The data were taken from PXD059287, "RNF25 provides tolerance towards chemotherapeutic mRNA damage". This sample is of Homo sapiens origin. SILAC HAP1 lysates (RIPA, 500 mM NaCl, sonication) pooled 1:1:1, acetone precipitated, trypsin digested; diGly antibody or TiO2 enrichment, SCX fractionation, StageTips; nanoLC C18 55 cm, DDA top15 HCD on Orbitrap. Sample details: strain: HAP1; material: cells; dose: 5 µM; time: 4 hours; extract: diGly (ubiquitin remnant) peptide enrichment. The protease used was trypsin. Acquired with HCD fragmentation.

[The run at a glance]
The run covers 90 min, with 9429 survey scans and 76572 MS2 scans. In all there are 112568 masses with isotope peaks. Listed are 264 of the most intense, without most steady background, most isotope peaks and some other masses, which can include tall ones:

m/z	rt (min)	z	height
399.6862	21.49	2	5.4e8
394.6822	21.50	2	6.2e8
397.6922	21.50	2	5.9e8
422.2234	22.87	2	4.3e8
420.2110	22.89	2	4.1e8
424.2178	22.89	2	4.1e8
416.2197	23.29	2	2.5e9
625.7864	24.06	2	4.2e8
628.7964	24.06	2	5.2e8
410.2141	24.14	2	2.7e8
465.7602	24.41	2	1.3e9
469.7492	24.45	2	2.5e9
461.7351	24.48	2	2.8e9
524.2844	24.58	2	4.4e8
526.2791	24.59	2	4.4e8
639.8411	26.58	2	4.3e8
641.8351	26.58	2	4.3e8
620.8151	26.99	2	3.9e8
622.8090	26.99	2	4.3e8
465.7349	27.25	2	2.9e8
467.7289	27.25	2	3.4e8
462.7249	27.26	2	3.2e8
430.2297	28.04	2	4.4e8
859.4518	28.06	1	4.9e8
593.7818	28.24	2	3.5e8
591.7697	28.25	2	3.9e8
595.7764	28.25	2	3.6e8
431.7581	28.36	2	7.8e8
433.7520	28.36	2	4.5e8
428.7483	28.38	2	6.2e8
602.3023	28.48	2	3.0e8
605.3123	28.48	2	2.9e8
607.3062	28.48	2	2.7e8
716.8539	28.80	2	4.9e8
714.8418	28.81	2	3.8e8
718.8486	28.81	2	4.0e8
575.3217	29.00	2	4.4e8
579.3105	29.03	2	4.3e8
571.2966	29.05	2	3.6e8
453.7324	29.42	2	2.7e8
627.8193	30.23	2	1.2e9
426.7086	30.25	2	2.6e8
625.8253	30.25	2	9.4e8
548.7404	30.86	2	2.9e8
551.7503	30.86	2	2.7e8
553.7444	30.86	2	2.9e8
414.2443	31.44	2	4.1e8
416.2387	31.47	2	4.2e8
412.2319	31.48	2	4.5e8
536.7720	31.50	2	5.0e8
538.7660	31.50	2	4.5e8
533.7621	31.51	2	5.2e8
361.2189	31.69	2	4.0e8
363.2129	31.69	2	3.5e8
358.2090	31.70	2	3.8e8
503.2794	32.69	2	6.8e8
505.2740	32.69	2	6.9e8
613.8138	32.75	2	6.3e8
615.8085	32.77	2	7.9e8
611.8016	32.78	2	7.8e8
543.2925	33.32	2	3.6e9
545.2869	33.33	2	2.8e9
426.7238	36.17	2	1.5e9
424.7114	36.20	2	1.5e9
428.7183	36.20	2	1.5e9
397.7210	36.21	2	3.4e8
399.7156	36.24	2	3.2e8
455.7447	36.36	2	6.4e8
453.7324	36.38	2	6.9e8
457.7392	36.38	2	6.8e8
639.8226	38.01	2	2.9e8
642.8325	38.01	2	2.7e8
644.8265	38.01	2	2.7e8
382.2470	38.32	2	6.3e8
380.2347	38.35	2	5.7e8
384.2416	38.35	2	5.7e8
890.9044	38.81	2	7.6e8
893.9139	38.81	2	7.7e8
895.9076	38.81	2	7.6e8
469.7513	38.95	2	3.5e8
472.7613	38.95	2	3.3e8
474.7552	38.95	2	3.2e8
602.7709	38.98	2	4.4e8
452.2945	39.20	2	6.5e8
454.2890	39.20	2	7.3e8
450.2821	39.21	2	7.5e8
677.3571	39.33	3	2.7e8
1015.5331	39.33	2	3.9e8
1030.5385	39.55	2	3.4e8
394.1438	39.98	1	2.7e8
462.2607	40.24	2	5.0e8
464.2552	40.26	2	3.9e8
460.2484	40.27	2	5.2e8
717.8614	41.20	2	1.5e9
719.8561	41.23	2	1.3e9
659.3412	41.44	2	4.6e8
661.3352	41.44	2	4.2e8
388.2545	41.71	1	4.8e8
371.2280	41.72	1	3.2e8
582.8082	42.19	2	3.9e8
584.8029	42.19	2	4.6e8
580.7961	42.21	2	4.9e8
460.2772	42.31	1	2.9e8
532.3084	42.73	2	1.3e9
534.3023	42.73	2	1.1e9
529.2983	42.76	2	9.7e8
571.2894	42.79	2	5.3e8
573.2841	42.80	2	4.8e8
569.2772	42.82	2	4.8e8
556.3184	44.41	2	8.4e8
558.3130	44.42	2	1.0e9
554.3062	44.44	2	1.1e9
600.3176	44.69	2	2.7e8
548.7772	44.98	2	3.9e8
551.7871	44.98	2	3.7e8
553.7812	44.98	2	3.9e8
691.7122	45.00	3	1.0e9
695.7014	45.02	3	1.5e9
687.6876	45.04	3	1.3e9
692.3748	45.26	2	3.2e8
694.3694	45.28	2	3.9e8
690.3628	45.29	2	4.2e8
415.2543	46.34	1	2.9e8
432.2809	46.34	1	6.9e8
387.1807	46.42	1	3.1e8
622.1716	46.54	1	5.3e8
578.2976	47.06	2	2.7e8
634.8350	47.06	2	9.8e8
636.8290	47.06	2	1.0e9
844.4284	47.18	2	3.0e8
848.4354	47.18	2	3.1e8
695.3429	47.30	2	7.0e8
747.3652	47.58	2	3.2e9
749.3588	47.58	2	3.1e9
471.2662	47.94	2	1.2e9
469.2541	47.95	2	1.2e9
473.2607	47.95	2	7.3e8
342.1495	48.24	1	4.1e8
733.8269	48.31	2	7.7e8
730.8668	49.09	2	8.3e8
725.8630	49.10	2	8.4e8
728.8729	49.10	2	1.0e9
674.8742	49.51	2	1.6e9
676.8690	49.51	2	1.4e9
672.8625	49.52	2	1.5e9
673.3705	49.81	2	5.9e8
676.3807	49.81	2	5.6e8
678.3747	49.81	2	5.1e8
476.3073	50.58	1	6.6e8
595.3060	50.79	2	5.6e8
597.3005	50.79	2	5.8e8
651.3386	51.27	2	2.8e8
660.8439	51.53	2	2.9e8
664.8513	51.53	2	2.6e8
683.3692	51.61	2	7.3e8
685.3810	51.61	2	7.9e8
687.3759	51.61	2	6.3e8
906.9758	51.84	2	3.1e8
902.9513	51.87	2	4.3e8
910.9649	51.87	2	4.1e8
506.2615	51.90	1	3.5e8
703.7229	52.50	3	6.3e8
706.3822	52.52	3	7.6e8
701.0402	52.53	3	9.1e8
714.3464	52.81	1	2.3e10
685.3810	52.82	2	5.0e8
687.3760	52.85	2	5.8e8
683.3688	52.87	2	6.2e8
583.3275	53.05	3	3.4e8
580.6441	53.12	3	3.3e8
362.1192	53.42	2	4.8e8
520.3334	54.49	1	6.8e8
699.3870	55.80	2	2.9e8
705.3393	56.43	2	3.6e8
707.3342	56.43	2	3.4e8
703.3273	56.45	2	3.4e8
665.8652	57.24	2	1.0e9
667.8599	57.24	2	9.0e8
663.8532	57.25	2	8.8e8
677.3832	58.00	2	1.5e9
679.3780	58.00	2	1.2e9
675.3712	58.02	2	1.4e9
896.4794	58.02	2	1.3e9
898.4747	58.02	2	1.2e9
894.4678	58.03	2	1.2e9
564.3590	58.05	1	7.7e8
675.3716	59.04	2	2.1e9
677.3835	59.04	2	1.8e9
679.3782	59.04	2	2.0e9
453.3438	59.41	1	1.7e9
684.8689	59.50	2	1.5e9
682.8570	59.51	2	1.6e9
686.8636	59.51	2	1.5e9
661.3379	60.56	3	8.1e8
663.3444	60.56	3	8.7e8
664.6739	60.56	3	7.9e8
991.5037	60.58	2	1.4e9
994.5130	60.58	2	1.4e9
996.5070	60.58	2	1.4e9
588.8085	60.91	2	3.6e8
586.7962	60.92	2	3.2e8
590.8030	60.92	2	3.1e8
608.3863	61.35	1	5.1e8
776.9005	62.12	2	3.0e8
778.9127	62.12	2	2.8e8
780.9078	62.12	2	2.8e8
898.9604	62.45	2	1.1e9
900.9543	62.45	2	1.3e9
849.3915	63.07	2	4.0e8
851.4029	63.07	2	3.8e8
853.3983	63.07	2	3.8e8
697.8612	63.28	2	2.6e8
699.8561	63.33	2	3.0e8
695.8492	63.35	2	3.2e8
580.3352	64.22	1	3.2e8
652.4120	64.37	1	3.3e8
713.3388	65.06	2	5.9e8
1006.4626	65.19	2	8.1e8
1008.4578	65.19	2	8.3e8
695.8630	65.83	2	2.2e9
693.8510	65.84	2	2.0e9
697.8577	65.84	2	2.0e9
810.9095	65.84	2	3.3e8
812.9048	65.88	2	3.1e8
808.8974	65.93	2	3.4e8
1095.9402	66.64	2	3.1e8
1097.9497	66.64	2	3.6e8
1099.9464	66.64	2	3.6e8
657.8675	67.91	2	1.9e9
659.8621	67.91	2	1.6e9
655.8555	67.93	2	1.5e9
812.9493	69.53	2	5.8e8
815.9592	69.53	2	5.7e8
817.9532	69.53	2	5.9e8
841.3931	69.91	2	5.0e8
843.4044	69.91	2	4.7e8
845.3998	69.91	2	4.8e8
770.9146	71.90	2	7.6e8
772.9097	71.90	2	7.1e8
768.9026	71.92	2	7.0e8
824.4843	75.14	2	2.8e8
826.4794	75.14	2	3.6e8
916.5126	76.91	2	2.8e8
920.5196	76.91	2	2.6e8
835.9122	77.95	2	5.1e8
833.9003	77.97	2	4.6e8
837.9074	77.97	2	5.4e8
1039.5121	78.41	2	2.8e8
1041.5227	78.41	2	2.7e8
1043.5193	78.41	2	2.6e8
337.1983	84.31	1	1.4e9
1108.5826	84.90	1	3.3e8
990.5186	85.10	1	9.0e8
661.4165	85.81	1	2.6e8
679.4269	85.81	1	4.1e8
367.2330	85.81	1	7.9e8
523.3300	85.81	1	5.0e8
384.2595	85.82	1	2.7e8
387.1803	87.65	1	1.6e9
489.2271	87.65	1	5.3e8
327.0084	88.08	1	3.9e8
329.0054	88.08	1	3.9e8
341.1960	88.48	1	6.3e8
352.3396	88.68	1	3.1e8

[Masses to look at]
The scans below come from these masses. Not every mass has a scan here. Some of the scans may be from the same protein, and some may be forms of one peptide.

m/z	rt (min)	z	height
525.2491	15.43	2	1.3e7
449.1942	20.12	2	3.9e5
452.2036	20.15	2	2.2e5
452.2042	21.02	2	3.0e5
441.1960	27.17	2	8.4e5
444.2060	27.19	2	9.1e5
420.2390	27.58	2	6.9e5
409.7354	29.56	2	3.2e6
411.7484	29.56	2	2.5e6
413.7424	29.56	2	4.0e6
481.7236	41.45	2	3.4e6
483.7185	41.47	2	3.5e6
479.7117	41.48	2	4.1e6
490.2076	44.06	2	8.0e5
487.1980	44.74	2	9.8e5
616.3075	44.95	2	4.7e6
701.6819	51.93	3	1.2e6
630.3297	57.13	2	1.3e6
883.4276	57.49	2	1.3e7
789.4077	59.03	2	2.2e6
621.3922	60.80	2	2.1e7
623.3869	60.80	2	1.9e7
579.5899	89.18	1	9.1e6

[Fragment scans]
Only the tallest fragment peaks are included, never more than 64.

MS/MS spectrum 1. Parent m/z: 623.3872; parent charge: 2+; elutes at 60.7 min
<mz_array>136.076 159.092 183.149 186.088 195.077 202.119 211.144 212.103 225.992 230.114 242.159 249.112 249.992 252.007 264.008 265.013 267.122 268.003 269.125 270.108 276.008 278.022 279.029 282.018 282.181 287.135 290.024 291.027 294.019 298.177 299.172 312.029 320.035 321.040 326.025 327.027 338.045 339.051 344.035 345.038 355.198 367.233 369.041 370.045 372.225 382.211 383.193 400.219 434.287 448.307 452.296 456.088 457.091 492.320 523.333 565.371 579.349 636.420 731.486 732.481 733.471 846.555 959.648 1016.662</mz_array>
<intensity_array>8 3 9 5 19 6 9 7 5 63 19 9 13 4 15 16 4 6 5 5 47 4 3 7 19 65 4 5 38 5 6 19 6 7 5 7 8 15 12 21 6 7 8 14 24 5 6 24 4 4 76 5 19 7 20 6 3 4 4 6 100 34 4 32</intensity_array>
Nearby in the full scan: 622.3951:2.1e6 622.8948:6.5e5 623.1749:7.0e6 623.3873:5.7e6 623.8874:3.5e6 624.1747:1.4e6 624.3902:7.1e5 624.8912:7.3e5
Candidate: TQGIIPLAPISK(+8) (99%)
Annotation:
| m/z | ion |
|---|---|
| 733.471 | y7 |
| 452.296 | y4 |
| 287.135 | b3 |
| 230.114 | b2 |
| 846.555 | y8 |
| 1016.662 | y10 |
| 400.219 | b4 |
| 372.225 | a4 |
| 523.333 | y5 |
| 282.181 | int(PLA) |
| 242.159 | y2 |
| 183.149 | int(IP-CO) |
| 211.144 | int(IP) |
| 212.103 | b2-H2O |
| 492.320 | int(PLAPI) |
| 299.172 | int(QGI) |
| 202.119 | a2 |
| 383.193 | b4-NH3 |
| 298.177 | int(PIS) |
| 270.108 | b3-NH3 |
| 269.125 | b3-H2O |
| 186.088 | int(QG) |
| 382.211 | b4-H2O |
| 636.420 | y6 |
| 434.287 | y4-H2O |
| 959.648 | y9 |
| 579.349 | int(PLAPIS) |

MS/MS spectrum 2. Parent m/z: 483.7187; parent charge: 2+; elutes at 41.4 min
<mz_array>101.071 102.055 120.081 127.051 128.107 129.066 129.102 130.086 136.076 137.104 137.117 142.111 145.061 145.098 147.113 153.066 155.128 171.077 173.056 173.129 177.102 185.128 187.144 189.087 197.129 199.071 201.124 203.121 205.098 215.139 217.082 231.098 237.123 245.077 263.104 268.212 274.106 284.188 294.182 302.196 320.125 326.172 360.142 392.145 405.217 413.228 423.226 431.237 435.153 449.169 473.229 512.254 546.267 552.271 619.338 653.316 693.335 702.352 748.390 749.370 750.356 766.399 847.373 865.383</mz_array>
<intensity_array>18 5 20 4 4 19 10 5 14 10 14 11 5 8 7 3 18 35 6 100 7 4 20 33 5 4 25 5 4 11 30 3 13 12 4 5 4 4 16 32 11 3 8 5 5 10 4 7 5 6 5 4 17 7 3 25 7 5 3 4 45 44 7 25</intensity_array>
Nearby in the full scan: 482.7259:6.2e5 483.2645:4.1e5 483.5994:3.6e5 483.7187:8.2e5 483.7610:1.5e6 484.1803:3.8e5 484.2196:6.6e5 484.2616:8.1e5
Candidate: TDGFDEFK(+8) (99%)
Annotation:
| m/z | ion |
|---|---|
| 750.356 | y6 |
| 189.087 | a2 |
| 302.196 | y2 |
| 217.082 | b2 |
| 865.383 | y7 |
| 120.081 | Imm-F |
| 155.128 | y1 |
| 546.267 | y4 |
| 137.117 | y1-H2O |
| 320.125 | int(DGF) |
| 413.228 | y3-H2O |
| 693.335 | y5 |
| 431.237 | y3 |
| 847.373 | y7-H2O |
| 449.169 | int(GFDE) |
| 392.145 | int(FDE) |
| 102.055 | Imm-E |
| 435.153 | int(DGFD) |
| 274.106 | b3 |
| 284.188 | y2-H2O |
| 199.071 | b2-H2O |

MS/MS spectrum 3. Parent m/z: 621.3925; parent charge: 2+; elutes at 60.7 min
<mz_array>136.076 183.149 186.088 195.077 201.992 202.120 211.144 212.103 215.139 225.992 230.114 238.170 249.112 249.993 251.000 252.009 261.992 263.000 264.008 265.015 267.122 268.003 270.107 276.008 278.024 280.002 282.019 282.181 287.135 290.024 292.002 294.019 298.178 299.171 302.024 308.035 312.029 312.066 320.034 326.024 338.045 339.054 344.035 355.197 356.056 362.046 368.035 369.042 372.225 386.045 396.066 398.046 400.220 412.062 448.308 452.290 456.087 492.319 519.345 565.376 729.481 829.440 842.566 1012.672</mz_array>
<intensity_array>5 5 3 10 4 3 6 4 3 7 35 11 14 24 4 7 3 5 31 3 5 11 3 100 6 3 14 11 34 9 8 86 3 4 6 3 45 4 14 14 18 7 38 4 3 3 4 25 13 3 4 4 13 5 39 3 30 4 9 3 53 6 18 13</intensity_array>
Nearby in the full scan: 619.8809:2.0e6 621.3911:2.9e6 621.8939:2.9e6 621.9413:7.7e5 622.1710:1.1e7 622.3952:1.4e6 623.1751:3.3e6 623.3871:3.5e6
Relative to scan 1, this peptide measures about 3.99 Da lighter. Shared peaks include scan 1's b2, b3 and b4. Shifted by that mass: scan 1's y2 to 238.170, y4 to 448.308, y5 to 519.345, y7 to 729.481, y8 to 842.566.
Candidate: TQGIIPLAPISK(+4) (99%)
Annotation:
| m/z | ion |
|---|---|
| 729.481 | y7 |
| 448.308 | y4 |
| 230.114 | b2 |
| 287.135 | b3 |
| 842.566 | y8 |
| 400.220 | b4 |
| 372.225 | a4 |
| 1012.672 | y10 |
| 282.181 | int(PLA) |
| 238.170 | y2 |
| 519.345 | y5 |
| 299.171 | int(QGI) |
| 492.319 | int(PLAPI) |
| 212.103 | b2-H2O |
| 298.178 | int(PIS) |
| 202.120 | a2 |
| 270.107 | b3-NH3 |

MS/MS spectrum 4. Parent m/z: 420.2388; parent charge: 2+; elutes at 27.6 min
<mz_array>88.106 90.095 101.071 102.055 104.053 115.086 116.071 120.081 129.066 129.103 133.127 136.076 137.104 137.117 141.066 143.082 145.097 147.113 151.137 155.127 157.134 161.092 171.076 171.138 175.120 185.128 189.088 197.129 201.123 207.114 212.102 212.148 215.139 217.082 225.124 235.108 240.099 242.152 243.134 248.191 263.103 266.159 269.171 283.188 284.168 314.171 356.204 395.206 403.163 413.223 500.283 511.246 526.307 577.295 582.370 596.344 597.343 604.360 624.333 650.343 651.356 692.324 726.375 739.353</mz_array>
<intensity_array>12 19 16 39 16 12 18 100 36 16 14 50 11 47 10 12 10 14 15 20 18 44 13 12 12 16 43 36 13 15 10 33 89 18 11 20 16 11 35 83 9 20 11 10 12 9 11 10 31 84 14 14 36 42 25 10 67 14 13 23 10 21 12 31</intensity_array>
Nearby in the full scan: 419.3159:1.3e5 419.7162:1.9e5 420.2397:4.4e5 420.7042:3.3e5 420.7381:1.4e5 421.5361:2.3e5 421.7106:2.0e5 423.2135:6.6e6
Candidate: ELALGSNK(+8) (99%)
Annotation:
| m/z | ion |
|---|---|
| 215.139 | a2 |
| 413.223 | y4 |
| 597.343 | y6 |
| 137.117 | y1-H2O |
| 102.055 | a1 |
| 526.307 | y5 |
| 243.134 | b2 |
| 155.127 | y1 |
| 207.114 | y4^2+ |
| 269.171 | y2 |
| 242.152 | int(ALG) |
| 225.124 | b2-H2O |
| 356.204 | y3 |
| 314.171 | b3 |

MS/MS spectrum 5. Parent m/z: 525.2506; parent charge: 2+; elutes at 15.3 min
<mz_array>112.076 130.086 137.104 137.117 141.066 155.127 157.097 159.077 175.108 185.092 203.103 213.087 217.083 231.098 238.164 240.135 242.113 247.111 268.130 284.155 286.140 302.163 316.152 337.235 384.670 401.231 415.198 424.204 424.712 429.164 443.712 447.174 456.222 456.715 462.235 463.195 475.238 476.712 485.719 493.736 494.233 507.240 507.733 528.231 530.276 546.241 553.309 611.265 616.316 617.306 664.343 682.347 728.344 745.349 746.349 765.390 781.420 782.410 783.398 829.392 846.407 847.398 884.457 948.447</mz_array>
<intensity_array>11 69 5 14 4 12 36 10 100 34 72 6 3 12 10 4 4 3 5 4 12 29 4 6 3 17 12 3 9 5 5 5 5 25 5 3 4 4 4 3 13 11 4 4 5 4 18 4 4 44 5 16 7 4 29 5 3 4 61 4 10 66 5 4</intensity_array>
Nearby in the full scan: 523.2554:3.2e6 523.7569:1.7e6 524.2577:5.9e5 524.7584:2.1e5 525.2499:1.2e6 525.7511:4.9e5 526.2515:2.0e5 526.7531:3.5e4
Candidate: not identified

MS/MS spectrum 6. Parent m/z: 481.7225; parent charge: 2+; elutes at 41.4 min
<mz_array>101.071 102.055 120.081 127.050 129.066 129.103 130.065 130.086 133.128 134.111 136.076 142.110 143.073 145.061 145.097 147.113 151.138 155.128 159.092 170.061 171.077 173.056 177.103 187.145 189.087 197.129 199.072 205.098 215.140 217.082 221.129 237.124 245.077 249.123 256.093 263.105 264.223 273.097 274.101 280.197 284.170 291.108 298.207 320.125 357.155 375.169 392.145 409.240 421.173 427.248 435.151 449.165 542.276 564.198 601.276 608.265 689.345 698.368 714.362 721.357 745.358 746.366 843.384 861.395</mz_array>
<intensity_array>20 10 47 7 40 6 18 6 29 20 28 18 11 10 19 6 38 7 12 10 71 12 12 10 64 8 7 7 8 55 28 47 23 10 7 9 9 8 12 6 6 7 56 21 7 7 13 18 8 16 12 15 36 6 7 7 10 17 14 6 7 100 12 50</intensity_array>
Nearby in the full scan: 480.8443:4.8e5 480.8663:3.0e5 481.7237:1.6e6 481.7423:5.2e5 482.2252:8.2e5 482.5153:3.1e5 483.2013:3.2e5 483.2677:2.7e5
Relative to scan 2, the neutral mass is about 3.99 Da lighter. Recurring here: scan 2's b2 and b3. Moved by the same mass: that scan's y1 to 151.138, y2 to 298.207, y3 to 427.248, y4 to 542.276, y5 to 689.345.
Candidate: TDGFDEFK(+4) (99%)
Annotation:
| m/z | ion |
|---|---|
| 746.366 | y6 |
| 189.087 | a2 |
| 298.207 | y2 |
| 217.082 | b2 |
| 861.395 | y7 |
| 120.081 | Imm-F |
| 151.138 | y1 |
| 542.276 | y4 |
| 133.128 | y1-H2O |
| 245.077 | int(DE) |
| 320.125 | int(DGF) |
| 134.111 | y1-NH3 |
| 409.240 | y3-H2O |
| 427.248 | y3 |
| 449.165 | int(GFDE) |
| 392.145 | int(FDE) |
| 173.056 | int(DG) |
| 435.151 | int(DGFD) |
| 177.103 | int(GF-CO) |
| 274.101 | b3 |
| 843.384 | y7-H2O |
| 102.055 | Imm-E |
| 689.345 | y5 |
| 145.061 | int(DG-CO) |
| 263.105 | int(FD) |
| 421.173 | b4 |
| 256.093 | b3-H2O |
| 205.098 | int(GF) |
| 199.072 | b2-H2O |
| 280.197 | y2-H2O |

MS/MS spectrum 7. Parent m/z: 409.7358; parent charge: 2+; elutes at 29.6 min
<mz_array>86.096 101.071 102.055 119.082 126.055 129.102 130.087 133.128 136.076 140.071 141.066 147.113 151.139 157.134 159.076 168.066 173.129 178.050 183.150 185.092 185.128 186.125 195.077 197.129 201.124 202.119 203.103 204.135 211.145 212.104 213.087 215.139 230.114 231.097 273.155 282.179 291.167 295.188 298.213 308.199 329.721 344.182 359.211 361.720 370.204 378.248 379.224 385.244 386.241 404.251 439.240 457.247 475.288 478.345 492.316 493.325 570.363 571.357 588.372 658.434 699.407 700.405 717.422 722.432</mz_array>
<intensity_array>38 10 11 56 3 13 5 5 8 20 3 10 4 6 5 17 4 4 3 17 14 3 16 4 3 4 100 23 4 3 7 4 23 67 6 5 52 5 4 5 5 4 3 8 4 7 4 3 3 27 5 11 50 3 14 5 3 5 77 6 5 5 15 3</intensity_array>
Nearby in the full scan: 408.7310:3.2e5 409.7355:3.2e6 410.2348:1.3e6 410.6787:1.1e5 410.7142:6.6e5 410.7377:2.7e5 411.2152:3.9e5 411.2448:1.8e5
Candidate: TEIALSGK (99%)
Annotation:
| m/z | ion |
|---|---|
| 203.103 | a2 |
| 588.372 | y6 |
| 231.097 | b2 |
| 291.167 | y3 |
| 475.288 | y5 |
| 86.096 | Imm-L/I |
| 404.251 | y4 |
| 204.135 | y2 |
| 717.422 | y7 |
| 185.128 | int(IA) |
| 129.102 | y1-H2O |
| 102.055 | Imm-E |
| 147.113 | y1 |
| 213.087 | b2-H2O |
| 157.134 | int(IA-CO) |
| 273.155 | y3-H2O |
| 130.087 | y1-NH3 |
| 699.407 | y7-H2O |
| 344.182 | b3 |
| 298.213 | int(IAL) |
| 173.129 | int(LS-CO) |
| 201.124 | int(LS) |
| 359.211 | y7^2+ |
| 186.125 | y2-H2O |
| 570.363 | y6-H2O |
| 386.241 | y4-H2O |
| 385.244 | int(IALS) |

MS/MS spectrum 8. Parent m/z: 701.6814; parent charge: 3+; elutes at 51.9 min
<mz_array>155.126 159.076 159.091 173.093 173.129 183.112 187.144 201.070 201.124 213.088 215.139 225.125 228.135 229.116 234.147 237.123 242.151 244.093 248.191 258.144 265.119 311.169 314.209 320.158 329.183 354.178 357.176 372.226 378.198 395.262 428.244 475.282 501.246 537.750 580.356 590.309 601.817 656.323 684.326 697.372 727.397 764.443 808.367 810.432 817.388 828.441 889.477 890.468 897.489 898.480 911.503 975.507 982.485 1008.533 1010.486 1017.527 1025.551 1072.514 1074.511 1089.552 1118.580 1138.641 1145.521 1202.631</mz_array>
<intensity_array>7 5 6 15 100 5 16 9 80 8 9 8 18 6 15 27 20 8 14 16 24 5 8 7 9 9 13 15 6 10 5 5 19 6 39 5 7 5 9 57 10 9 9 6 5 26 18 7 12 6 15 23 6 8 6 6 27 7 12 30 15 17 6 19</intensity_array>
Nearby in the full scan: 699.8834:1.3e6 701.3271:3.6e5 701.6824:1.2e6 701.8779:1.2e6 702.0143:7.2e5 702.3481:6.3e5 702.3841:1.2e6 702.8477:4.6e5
Candidate: LQDLSSC[+125.0477]ITQGK[+114.0429]DAAVSK (90%)
Annotation:
| m/z | ion |
|---|---|
| 242.151 | b2 |
| 889.477 | y8 |
| 234.147 | y2 |
| 1118.580 | y10 |
| 357.176 | b3 |
| 329.183 | a3 |
| 225.125 | b2-NH3 |
| 1017.527 | y9 |
| 590.309 | y6 |
| 475.282 | y5 |
| 817.388 | y14^2+ |

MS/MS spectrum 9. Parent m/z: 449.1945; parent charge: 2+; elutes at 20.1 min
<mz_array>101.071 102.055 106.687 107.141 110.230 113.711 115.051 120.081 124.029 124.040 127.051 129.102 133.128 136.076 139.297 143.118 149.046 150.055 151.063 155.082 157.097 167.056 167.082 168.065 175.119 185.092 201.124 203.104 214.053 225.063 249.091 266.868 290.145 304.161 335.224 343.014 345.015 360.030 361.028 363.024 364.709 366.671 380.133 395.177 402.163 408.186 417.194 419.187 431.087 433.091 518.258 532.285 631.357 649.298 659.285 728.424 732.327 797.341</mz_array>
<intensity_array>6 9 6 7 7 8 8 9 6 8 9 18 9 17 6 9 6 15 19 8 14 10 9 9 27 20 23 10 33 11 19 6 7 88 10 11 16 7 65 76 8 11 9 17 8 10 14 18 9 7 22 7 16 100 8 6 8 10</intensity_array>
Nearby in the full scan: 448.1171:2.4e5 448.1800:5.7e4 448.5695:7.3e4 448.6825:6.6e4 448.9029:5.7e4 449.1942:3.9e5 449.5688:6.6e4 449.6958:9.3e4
Candidate: TM(ox)MVDER (99%)
Annotation:
| m/z | ion |
|---|---|
| 649.298 | y5 |
| 304.161 | y2 |
| 175.119 | y1 |
| 518.258 | y4 |
| 185.092 | b2-CH4SO |
| 249.091 | b2 |
| 419.187 | y3 |
| 417.194 | precursor-CH4SO^2+ |
| 380.133 | b3 |
| 102.055 | Imm-E |
| 402.163 | y3-NH3 |

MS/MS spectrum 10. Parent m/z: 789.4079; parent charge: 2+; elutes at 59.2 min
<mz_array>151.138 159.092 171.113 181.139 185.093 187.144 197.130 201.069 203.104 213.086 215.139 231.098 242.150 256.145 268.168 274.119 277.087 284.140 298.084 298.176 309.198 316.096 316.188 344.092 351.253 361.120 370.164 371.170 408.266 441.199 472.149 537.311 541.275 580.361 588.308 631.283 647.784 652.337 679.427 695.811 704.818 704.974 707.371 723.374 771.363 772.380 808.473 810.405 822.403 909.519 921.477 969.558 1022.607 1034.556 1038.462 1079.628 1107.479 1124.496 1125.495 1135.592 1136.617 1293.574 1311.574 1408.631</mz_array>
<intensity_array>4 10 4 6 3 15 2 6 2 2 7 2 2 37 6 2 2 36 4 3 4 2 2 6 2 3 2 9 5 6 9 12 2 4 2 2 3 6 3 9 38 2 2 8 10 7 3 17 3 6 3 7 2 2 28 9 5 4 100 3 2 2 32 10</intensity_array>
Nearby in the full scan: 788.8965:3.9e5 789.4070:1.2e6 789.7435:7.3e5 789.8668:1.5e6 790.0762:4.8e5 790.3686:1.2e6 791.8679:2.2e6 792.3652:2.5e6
Candidate: no confident match

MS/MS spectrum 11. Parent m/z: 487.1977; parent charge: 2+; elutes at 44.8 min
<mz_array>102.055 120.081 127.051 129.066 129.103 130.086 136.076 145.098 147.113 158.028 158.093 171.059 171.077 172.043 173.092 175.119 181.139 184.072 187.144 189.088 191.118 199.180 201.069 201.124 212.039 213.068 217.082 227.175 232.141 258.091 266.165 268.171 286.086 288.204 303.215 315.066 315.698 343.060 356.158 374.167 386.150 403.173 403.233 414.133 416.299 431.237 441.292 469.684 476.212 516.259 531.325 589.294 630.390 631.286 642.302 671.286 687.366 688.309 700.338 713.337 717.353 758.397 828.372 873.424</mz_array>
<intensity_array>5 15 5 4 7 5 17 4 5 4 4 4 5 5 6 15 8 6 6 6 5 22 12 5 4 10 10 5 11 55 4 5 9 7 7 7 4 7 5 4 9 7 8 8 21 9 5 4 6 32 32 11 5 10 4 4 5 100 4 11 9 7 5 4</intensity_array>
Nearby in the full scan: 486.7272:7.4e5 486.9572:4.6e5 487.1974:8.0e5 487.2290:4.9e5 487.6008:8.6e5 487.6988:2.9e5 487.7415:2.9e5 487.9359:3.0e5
Candidate: GC[+125.0477]GDLC[+125.0477]R (90%)
Annotation:
| m/z | ion |
|---|---|
| 688.309 | y5 |
| 258.091 | a2 |
| 516.259 | y3 |
| 175.119 | y1 |
| 631.286 | y4 |
| 286.086 | b2 |
| 386.150 | y2-NH3 |
| 403.173 | y2 |
| 158.093 | y1-NH3 |
| 671.286 | y5-NH3 |

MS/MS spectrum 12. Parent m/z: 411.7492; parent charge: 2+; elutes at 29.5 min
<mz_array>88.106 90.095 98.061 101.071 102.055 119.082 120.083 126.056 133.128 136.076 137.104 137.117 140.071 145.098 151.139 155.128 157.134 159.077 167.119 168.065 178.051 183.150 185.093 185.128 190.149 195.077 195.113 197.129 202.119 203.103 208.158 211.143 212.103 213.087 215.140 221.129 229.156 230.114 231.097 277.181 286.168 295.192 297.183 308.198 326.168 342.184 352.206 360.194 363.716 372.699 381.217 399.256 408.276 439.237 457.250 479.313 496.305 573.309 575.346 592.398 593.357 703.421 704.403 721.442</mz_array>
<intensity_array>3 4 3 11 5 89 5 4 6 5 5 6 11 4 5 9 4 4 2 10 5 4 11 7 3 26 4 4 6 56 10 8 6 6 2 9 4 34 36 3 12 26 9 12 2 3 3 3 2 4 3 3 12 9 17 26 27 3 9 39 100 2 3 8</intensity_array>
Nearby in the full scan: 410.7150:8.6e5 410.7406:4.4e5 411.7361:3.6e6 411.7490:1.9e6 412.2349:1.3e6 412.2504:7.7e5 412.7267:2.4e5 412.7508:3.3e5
Compared with scan 7, this peptide measures about 4.03 Da heavier. Shared peaks include scan 7's b2. Shifted by that mass: scan 7's y1 to 151.139, y2 to 208.158, y3 to 295.192, y4 to 408.276, y5 to 479.313.
Candidate: TEIALSGK(+4) (99%)
Annotation:
| m/z | ion |
|---|---|
| 203.103 | a2 |
| 592.398 | y6 |
| 231.097 | b2 |
| 479.313 | y5 |
| 295.192 | y3 |
| 408.276 | y4 |
| 208.158 | y2 |
| 721.442 | y7 |
| 133.128 | y1-H2O |
| 213.087 | b2-H2O |
| 102.055 | Imm-E |
| 151.139 | y1 |
| 190.149 | y2-H2O |
| 277.181 | y3-H2O |
| 326.168 | b3-H2O |
| 703.421 | y7-H2O |

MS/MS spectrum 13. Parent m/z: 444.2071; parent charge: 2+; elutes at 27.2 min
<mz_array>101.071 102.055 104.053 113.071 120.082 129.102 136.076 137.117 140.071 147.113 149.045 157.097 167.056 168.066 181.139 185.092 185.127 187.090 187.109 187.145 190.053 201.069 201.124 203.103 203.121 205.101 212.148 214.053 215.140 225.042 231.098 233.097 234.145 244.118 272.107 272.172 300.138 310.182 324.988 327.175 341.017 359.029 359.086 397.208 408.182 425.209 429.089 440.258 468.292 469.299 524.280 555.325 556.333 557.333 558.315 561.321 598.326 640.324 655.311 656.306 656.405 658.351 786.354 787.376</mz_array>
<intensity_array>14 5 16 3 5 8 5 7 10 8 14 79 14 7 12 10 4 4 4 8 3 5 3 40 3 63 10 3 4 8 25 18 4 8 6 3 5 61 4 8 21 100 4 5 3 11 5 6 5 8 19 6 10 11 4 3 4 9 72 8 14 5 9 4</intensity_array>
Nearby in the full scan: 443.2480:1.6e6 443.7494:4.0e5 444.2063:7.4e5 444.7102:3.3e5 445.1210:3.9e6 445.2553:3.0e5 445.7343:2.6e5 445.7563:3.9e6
Candidate: TMMVDER(+6) (99%)
Annotation:
| m/z | ion |
|---|---|
| 655.311 | y5 |
| 205.101 | a2 |
| 310.182 | y2 |
| 524.280 | y4 |
| 233.097 | b2 |
| 104.053 | Imm-M |
| 181.139 | y1 |
| 425.209 | y3 |
| 786.354 | y6 |
| 102.055 | Imm-E |
| 408.182 | y3-NH3 |

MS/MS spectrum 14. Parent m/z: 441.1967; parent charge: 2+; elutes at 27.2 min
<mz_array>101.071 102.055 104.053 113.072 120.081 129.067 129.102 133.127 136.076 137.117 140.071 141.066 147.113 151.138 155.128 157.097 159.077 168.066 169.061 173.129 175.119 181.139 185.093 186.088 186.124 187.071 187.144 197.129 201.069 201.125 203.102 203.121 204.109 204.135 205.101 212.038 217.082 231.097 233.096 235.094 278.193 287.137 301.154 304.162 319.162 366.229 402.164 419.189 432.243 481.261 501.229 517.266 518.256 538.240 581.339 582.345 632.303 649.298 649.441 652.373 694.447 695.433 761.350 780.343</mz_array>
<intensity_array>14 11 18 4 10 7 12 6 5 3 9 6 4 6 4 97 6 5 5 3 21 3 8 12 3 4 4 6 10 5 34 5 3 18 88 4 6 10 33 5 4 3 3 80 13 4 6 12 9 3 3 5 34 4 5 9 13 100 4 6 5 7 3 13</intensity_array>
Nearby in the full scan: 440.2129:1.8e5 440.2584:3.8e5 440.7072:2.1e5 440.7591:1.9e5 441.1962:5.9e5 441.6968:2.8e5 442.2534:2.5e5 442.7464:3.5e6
Relative to scan 13, this peptide measures about 6.02 Da lighter. The peaks in common include scan 13's b2. Shifted by that mass: scan 13's y1 to 175.119, y2 to 304.162, y3 to 419.189, y4 to 518.256, y5 to 649.298.
Candidate: TMMVDER (99%)
Annotation:
| m/z | ion |
|---|---|
| 649.298 | y5 |
| 205.101 | a2 |
| 304.162 | y2 |
| 518.256 | y4 |
| 233.096 | b2 |
| 175.119 | y1 |
| 104.053 | Imm-M |
| 780.343 | y6 |
| 419.189 | y3 |
| 102.055 | Imm-E |
| 402.164 | y3-NH3 |
| 501.229 | y4-NH3 |
| 287.137 | y2-NH3 |

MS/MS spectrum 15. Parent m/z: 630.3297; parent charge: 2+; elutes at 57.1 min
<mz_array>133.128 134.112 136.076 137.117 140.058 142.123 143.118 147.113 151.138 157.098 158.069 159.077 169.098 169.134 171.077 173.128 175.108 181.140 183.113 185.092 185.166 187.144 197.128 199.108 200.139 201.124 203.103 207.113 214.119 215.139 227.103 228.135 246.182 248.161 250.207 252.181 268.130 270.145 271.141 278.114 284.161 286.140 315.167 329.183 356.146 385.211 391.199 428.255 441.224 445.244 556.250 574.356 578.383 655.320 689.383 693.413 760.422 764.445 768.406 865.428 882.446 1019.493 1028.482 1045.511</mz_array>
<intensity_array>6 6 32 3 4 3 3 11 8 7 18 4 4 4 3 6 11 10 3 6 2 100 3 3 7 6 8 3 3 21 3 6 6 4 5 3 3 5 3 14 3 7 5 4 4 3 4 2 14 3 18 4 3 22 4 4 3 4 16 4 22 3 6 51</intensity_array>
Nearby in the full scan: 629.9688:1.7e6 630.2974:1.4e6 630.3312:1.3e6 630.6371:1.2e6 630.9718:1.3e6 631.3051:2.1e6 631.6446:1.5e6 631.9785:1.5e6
Candidate: TIYNLVDMER(+6) (90%)
Annotation:
| m/z | ion |
|---|---|
| 187.144 | a2 |
| 1045.511 | y8 |
| 136.076 | Imm-Y |
| 882.446 | y7 |
| 655.320 | y5 |
| 215.139 | b2 |
| 556.250 | y4 |
| 768.406 | y6 |
| 278.114 | int(YN) |
| 441.224 | y3 |
| 181.140 | y1 |
| 200.139 | int(NL-CO) |
| 228.135 | int(NL) |
| 1028.482 | y8-NH3 |
| 391.199 | int(IYN) |
| 865.428 | y7-NH3 |
| 197.128 | b2-H2O |

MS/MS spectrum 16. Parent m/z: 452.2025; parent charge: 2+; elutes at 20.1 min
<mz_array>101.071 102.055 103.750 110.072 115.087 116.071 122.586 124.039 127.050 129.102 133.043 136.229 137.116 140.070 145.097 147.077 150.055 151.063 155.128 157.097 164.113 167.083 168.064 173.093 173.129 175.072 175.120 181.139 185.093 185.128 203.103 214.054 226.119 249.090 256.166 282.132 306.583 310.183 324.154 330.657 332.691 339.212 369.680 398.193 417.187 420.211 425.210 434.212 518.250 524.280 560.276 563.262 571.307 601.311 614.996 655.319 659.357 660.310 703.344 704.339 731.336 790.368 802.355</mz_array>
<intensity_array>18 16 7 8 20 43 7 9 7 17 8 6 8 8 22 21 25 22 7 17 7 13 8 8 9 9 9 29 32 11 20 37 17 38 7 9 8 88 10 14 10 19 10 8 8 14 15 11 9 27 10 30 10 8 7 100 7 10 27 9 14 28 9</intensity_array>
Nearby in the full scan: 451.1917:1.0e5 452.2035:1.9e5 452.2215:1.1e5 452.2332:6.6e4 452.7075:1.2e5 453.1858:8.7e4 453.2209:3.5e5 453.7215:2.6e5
Compared with scan 9, this peptide measures about 6.02 Da heavier. Shared peaks include that scan's b2. Moved by the same mass: that scan's y1 to 181.139, y2 to 310.183, y3 to 425.210, y4 to 524.280, y5 to 655.319.
Candidate: TM(ox)MVDER(+6) (99%)
Annotation:
| m/z | ion |
|---|---|
| 655.319 | y5 |
| 310.183 | y2 |
| 249.090 | b2 |
| 185.093 | b2-CH4SO |
| 181.139 | y1 |
| 524.280 | y4 |
| 102.055 | Imm-E |
| 425.210 | y3 |
| 802.355 | y6 |
| 164.113 | y1-NH3 |

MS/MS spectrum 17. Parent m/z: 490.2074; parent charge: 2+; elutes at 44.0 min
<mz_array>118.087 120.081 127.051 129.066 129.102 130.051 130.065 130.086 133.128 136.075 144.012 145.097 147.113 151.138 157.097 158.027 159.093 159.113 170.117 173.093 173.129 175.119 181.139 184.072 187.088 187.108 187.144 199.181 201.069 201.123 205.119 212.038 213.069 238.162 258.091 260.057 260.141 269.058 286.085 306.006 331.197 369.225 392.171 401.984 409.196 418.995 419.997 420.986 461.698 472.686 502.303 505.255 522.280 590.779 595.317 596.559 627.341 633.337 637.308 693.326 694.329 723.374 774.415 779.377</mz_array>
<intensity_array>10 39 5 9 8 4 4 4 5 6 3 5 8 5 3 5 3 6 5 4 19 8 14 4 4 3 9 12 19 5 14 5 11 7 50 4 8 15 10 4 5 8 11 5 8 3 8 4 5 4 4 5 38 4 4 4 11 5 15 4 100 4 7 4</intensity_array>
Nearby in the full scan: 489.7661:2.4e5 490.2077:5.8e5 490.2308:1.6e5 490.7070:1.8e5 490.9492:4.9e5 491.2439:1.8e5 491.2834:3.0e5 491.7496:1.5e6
Against scan 11, this peptide measures about 6.02 Da heavier. Recurring here: that scan's b2. Moved by the same mass: that scan's y1 to 181.139, y2 to 409.196, y3 to 522.280, y4 to 637.308, y5 to 694.329.
Candidate: GC[+125.0477]GDLC[+125.0477]R[+6.0201] (90%)
Annotation:
| m/z | ion |
|---|---|
| 694.329 | y5 |
| 258.091 | a2 |
| 522.280 | y3 |
| 637.308 | y4 |
| 181.139 | y1 |
| 392.171 | y2-NH3 |
| 286.085 | b2 |
| 409.196 | y2 |
| 461.698 | y6^2+ |
| 505.255 | y3-NH3 |

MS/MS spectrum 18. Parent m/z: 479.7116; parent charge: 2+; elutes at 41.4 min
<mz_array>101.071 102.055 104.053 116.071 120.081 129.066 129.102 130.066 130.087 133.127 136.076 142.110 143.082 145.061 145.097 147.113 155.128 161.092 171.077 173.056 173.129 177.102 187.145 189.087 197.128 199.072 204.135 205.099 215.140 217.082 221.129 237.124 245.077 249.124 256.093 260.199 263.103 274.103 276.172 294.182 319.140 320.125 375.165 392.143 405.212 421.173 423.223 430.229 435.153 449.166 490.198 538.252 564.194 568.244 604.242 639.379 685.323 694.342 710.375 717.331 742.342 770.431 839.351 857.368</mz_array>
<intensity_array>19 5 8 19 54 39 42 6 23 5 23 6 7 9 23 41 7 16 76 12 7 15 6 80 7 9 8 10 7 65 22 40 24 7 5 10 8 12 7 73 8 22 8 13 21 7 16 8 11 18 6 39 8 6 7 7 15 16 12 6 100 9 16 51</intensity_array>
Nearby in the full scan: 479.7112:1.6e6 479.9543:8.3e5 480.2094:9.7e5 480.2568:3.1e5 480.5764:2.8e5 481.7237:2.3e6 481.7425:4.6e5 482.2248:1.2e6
Compared with scan 6, this peptide measures about 4.02 Da lighter. Shared peaks include scan 6's b2, b3 and b4. Moved by the same mass: that scan's y1 to 147.113, y2 to 294.182, y3 to 423.223, y4 to 538.252, y5 to 685.323.
Candidate: TDGFDEFK (99%)
Annotation:
| m/z | ion |
|---|---|
| 742.342 | y6 |
| 189.087 | a2 |
| 294.182 | y2 |
| 217.082 | b2 |
| 120.081 | Imm-F |
| 857.368 | y7 |
| 129.102 | y1-H2O |
| 147.113 | y1 |
| 538.252 | y4 |
| 245.077 | int(DE) |
| 130.087 | y1-NH3 |
| 320.125 | int(DGF) |
| 405.212 | y3-H2O |
| 449.166 | int(GFDE) |
| 839.351 | y7-H2O |
| 423.223 | y3 |
| 685.323 | y5 |
| 177.102 | int(GF-CO) |
| 392.143 | int(FDE) |
| 173.056 | int(DG) |
| 274.103 | b3 |
| 435.153 | int(DGFD) |
| 205.099 | int(GF) |
| 145.061 | int(DG-CO) |
| 199.072 | b2-H2O |
| 263.103 | int(FD) |
| 276.172 | y2-H2O |
| 421.173 | b4 |
| 256.093 | b3-H2O |
| 102.055 | Imm-E |

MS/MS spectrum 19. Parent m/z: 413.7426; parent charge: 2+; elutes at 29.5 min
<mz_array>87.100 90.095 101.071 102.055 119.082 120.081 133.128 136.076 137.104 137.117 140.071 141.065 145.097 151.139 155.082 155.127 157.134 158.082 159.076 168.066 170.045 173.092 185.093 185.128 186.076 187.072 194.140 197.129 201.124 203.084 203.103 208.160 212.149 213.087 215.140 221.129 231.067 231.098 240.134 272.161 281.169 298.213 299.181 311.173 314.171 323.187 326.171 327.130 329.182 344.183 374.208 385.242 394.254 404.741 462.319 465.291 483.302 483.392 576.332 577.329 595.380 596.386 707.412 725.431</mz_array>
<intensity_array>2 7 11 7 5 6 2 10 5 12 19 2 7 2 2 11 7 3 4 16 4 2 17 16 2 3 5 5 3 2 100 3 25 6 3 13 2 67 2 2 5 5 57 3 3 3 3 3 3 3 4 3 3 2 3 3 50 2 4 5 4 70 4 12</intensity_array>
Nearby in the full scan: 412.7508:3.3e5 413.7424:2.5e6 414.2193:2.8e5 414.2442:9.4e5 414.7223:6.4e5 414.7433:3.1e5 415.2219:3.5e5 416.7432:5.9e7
Relative to scan 7, this peptide measures about 8.01 Da heavier. Recurring here: scan 7's b2 and b3. Moved by the same mass: that scan's y1 to 155.127, y2 to 212.149, y3 to 299.181, y5 to 483.302, y6 to 596.386.
Candidate: TEIALSGK(+8) (99%)
Annotation:
| m/z | ion |
|---|---|
| 203.103 | a2 |
| 596.386 | y6 |
| 231.098 | b2 |
| 299.181 | y3 |
| 483.302 | y5 |
| 212.149 | y2 |
| 185.128 | int(IA) |
| 725.431 | y7 |
| 137.117 | y1-H2O |
| 155.127 | y1 |
| 157.134 | int(IA-CO) |
| 102.055 | Imm-E |
| 213.087 | b2-H2O |
| 298.213 | int(IAL) |
| 281.169 | y3-H2O |
| 194.140 | y2-H2O |
| 707.412 | y7-H2O |
| 201.124 | int(LS) |
| 314.171 | int(EIA) |
| 344.183 | b3 |
| 394.254 | y4-H2O |
| 465.291 | y5-H2O |
| 329.182 | int(ALSG) |
| 326.171 | b3-H2O |
| 272.161 | int(ALS) |
| 404.741 | precursor-H2O^2+ |

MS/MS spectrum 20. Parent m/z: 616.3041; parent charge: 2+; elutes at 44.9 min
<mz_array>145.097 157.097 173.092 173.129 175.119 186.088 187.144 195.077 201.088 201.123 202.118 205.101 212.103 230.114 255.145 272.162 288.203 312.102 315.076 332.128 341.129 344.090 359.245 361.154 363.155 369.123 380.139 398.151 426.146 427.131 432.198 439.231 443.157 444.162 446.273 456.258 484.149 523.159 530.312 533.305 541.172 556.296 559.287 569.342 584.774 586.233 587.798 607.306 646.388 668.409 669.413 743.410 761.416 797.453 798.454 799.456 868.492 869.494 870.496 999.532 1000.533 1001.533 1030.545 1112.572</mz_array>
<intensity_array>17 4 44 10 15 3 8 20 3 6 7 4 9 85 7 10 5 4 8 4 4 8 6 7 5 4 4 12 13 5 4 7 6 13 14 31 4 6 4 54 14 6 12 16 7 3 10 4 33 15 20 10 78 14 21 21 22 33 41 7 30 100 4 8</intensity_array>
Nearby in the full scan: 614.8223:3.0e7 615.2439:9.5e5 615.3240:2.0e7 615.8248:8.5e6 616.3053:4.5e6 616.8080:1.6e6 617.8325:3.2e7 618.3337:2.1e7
Candidate: C[+125.0477]K[+114.0429]DISSALR (90%)
Annotation:
| m/z | ion |
|---|---|
| 761.416 | y7 |
| 533.305 | y5 |
| 646.388 | y6 |
| 175.119 | y1 |
| 446.273 | y4 |
| 743.410 | y7-H2O |
| 272.162 | int(SAL) |
| 288.203 | y2 |
| 607.306 | precursor-H2O^2+ |
| 586.233 | b3 |

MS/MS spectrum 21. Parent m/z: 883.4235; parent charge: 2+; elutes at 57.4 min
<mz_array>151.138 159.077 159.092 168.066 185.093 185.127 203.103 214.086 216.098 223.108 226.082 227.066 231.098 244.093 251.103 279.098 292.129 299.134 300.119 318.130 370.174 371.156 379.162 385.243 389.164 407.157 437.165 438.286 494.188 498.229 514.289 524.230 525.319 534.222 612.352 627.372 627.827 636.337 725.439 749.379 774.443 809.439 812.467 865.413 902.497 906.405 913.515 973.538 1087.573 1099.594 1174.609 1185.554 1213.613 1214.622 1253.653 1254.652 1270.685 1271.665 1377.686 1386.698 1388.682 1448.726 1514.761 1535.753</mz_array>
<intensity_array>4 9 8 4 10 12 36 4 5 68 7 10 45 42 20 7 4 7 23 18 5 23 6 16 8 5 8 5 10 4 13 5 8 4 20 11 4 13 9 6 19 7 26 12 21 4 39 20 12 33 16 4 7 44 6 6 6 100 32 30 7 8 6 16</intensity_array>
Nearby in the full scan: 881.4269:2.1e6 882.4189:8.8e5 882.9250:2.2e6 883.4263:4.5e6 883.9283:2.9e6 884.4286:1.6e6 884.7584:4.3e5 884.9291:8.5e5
Candidate: TESAYDWTSLSSSSIK(+4) (99%)
Annotation:
| m/z | ion |
|---|---|
| 231.098 | b2 |
| 1214.622 | y11 |
| 913.515 | y9 |
| 203.103 | a2 |
| 1099.594 | y10 |
| 1377.686 | y12 |
| 812.467 | y8 |
| 371.156 | b4-H2O |
| 300.119 | b3-H2O |
| 251.103 | int(YD-CO) |
| 612.352 | y6 |
| 318.130 | b3 |
| 1535.753 | y14 |
| 725.439 | y7 |
| 159.077 | int(SA) |
| 1448.726 | y13 |
| 437.165 | int(SAYD) |
| 525.319 | y5 |
| 389.164 | b4 |
| 159.092 | Imm-W |
| 279.098 | int(YD) |
| 438.286 | y4 |
| 151.138 | y1 |
| 534.222 | b5-H2O |

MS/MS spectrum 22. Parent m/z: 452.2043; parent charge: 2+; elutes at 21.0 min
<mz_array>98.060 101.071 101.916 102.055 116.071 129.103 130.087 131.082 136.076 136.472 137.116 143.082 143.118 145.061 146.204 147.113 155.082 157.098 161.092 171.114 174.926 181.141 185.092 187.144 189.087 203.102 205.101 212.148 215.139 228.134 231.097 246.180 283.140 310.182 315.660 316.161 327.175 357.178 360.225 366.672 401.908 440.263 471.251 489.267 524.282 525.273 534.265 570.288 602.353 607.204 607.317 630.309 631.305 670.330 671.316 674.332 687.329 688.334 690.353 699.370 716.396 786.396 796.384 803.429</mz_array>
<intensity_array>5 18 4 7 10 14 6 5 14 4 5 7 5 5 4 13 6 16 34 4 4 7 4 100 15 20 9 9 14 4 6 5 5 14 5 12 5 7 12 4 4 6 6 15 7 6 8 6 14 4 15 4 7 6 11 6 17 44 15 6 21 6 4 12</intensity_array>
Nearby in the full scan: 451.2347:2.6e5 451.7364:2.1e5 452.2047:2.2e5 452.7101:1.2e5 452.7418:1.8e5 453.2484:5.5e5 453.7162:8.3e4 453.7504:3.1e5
The same precursor as scan 16. A modification may sit on another residue here, which would move the fragments between the two sites. The peaks in common include scan 16's y1, y2 and y4.
Candidate: TMM(ox)VDER(+6) (65%) or other (35%)
Annotation:
| m/z | ion |
|---|---|
| 607.317 | y5-CH4SO |
| 310.182 | y2 |
| 671.316 | y5 |
| 205.101 | a2 |
| 524.282 | y4 |
| 102.055 | Imm-E |
| 181.141 | y1 |

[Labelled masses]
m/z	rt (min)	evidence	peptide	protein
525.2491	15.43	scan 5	unknown	-
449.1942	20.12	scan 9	TM(ox)MVDER	RAPH1
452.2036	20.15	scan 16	TM(ox)MVDER(+6)	RAPH1
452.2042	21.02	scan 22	TMM(ox)VDER(+6) (uncertain)	RAPH1, if the peptide is right
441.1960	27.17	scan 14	TMMVDER	RAPH1
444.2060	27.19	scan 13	TMMVDER(+6)	RAPH1
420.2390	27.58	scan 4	ELALGSNK(+8)	RNH1
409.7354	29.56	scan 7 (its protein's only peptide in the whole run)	TEIALSGK	C9orf72 (rests on one peptide)
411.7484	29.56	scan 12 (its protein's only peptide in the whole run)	TEIALSGK(+4)	C9orf72 (rests on one peptide)
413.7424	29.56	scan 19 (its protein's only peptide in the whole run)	TEIALSGK(+8)	C9orf72 (rests on one peptide)
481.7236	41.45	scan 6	TDGFDEFK(+4)	PML
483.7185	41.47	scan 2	TDGFDEFK(+8)	PML
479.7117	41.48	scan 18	TDGFDEFK	PML
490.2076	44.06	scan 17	GC[+125.0477]GDLC[+125.0477]R[+6.0201]	RNH1
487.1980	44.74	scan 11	GC[+125.0477]GDLC[+125.0477]R	RNH1
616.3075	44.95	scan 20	C[+125.0477]K[+114.0429]DISSALR	RNH1
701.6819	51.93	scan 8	LQDLSSC[+125.0477]ITQGK[+114.0429]DAAVSK	PML
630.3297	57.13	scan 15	TIYNLVDMER(+6)	INTS13
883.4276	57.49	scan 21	TESAYDWTSLSSSSIK(+4)	RAPH1
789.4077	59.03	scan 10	unknown	-
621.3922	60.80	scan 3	TQGIIPLAPISK(+4)	INTS13
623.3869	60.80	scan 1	TQGIIPLAPISK(+8)	INTS13
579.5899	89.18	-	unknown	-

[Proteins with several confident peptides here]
- Scans 1, 3 and 15: 2 peptides of Integrator complex subunit 13 (INTS13, Q9NVM9). These scans cover residues 38-49 and 497-506 of its 706 residues.
- Scans 2, 6, 8 and 18: 2 peptides of Protein PML (PML, P29590). These scans cover residues 373-380 and 383-400 of its 882 residues.
- Scans 4, 11, 17 and 20: 3 peptides of Ribonuclease inhibitor (RNH1, P13489). These scans cover residues 45-53, 231-238 and 272-278 of its 461 residues.
- Scans 9, 13, 14, 16 and 21: 2 peptides of Ras-associated and pleckstrin homology domains-containing protein 1 (RAPH1, Q70E73). These scans cover residues 284-290 and 520-535 of its 1250 residues. Scan 22 may belong here too.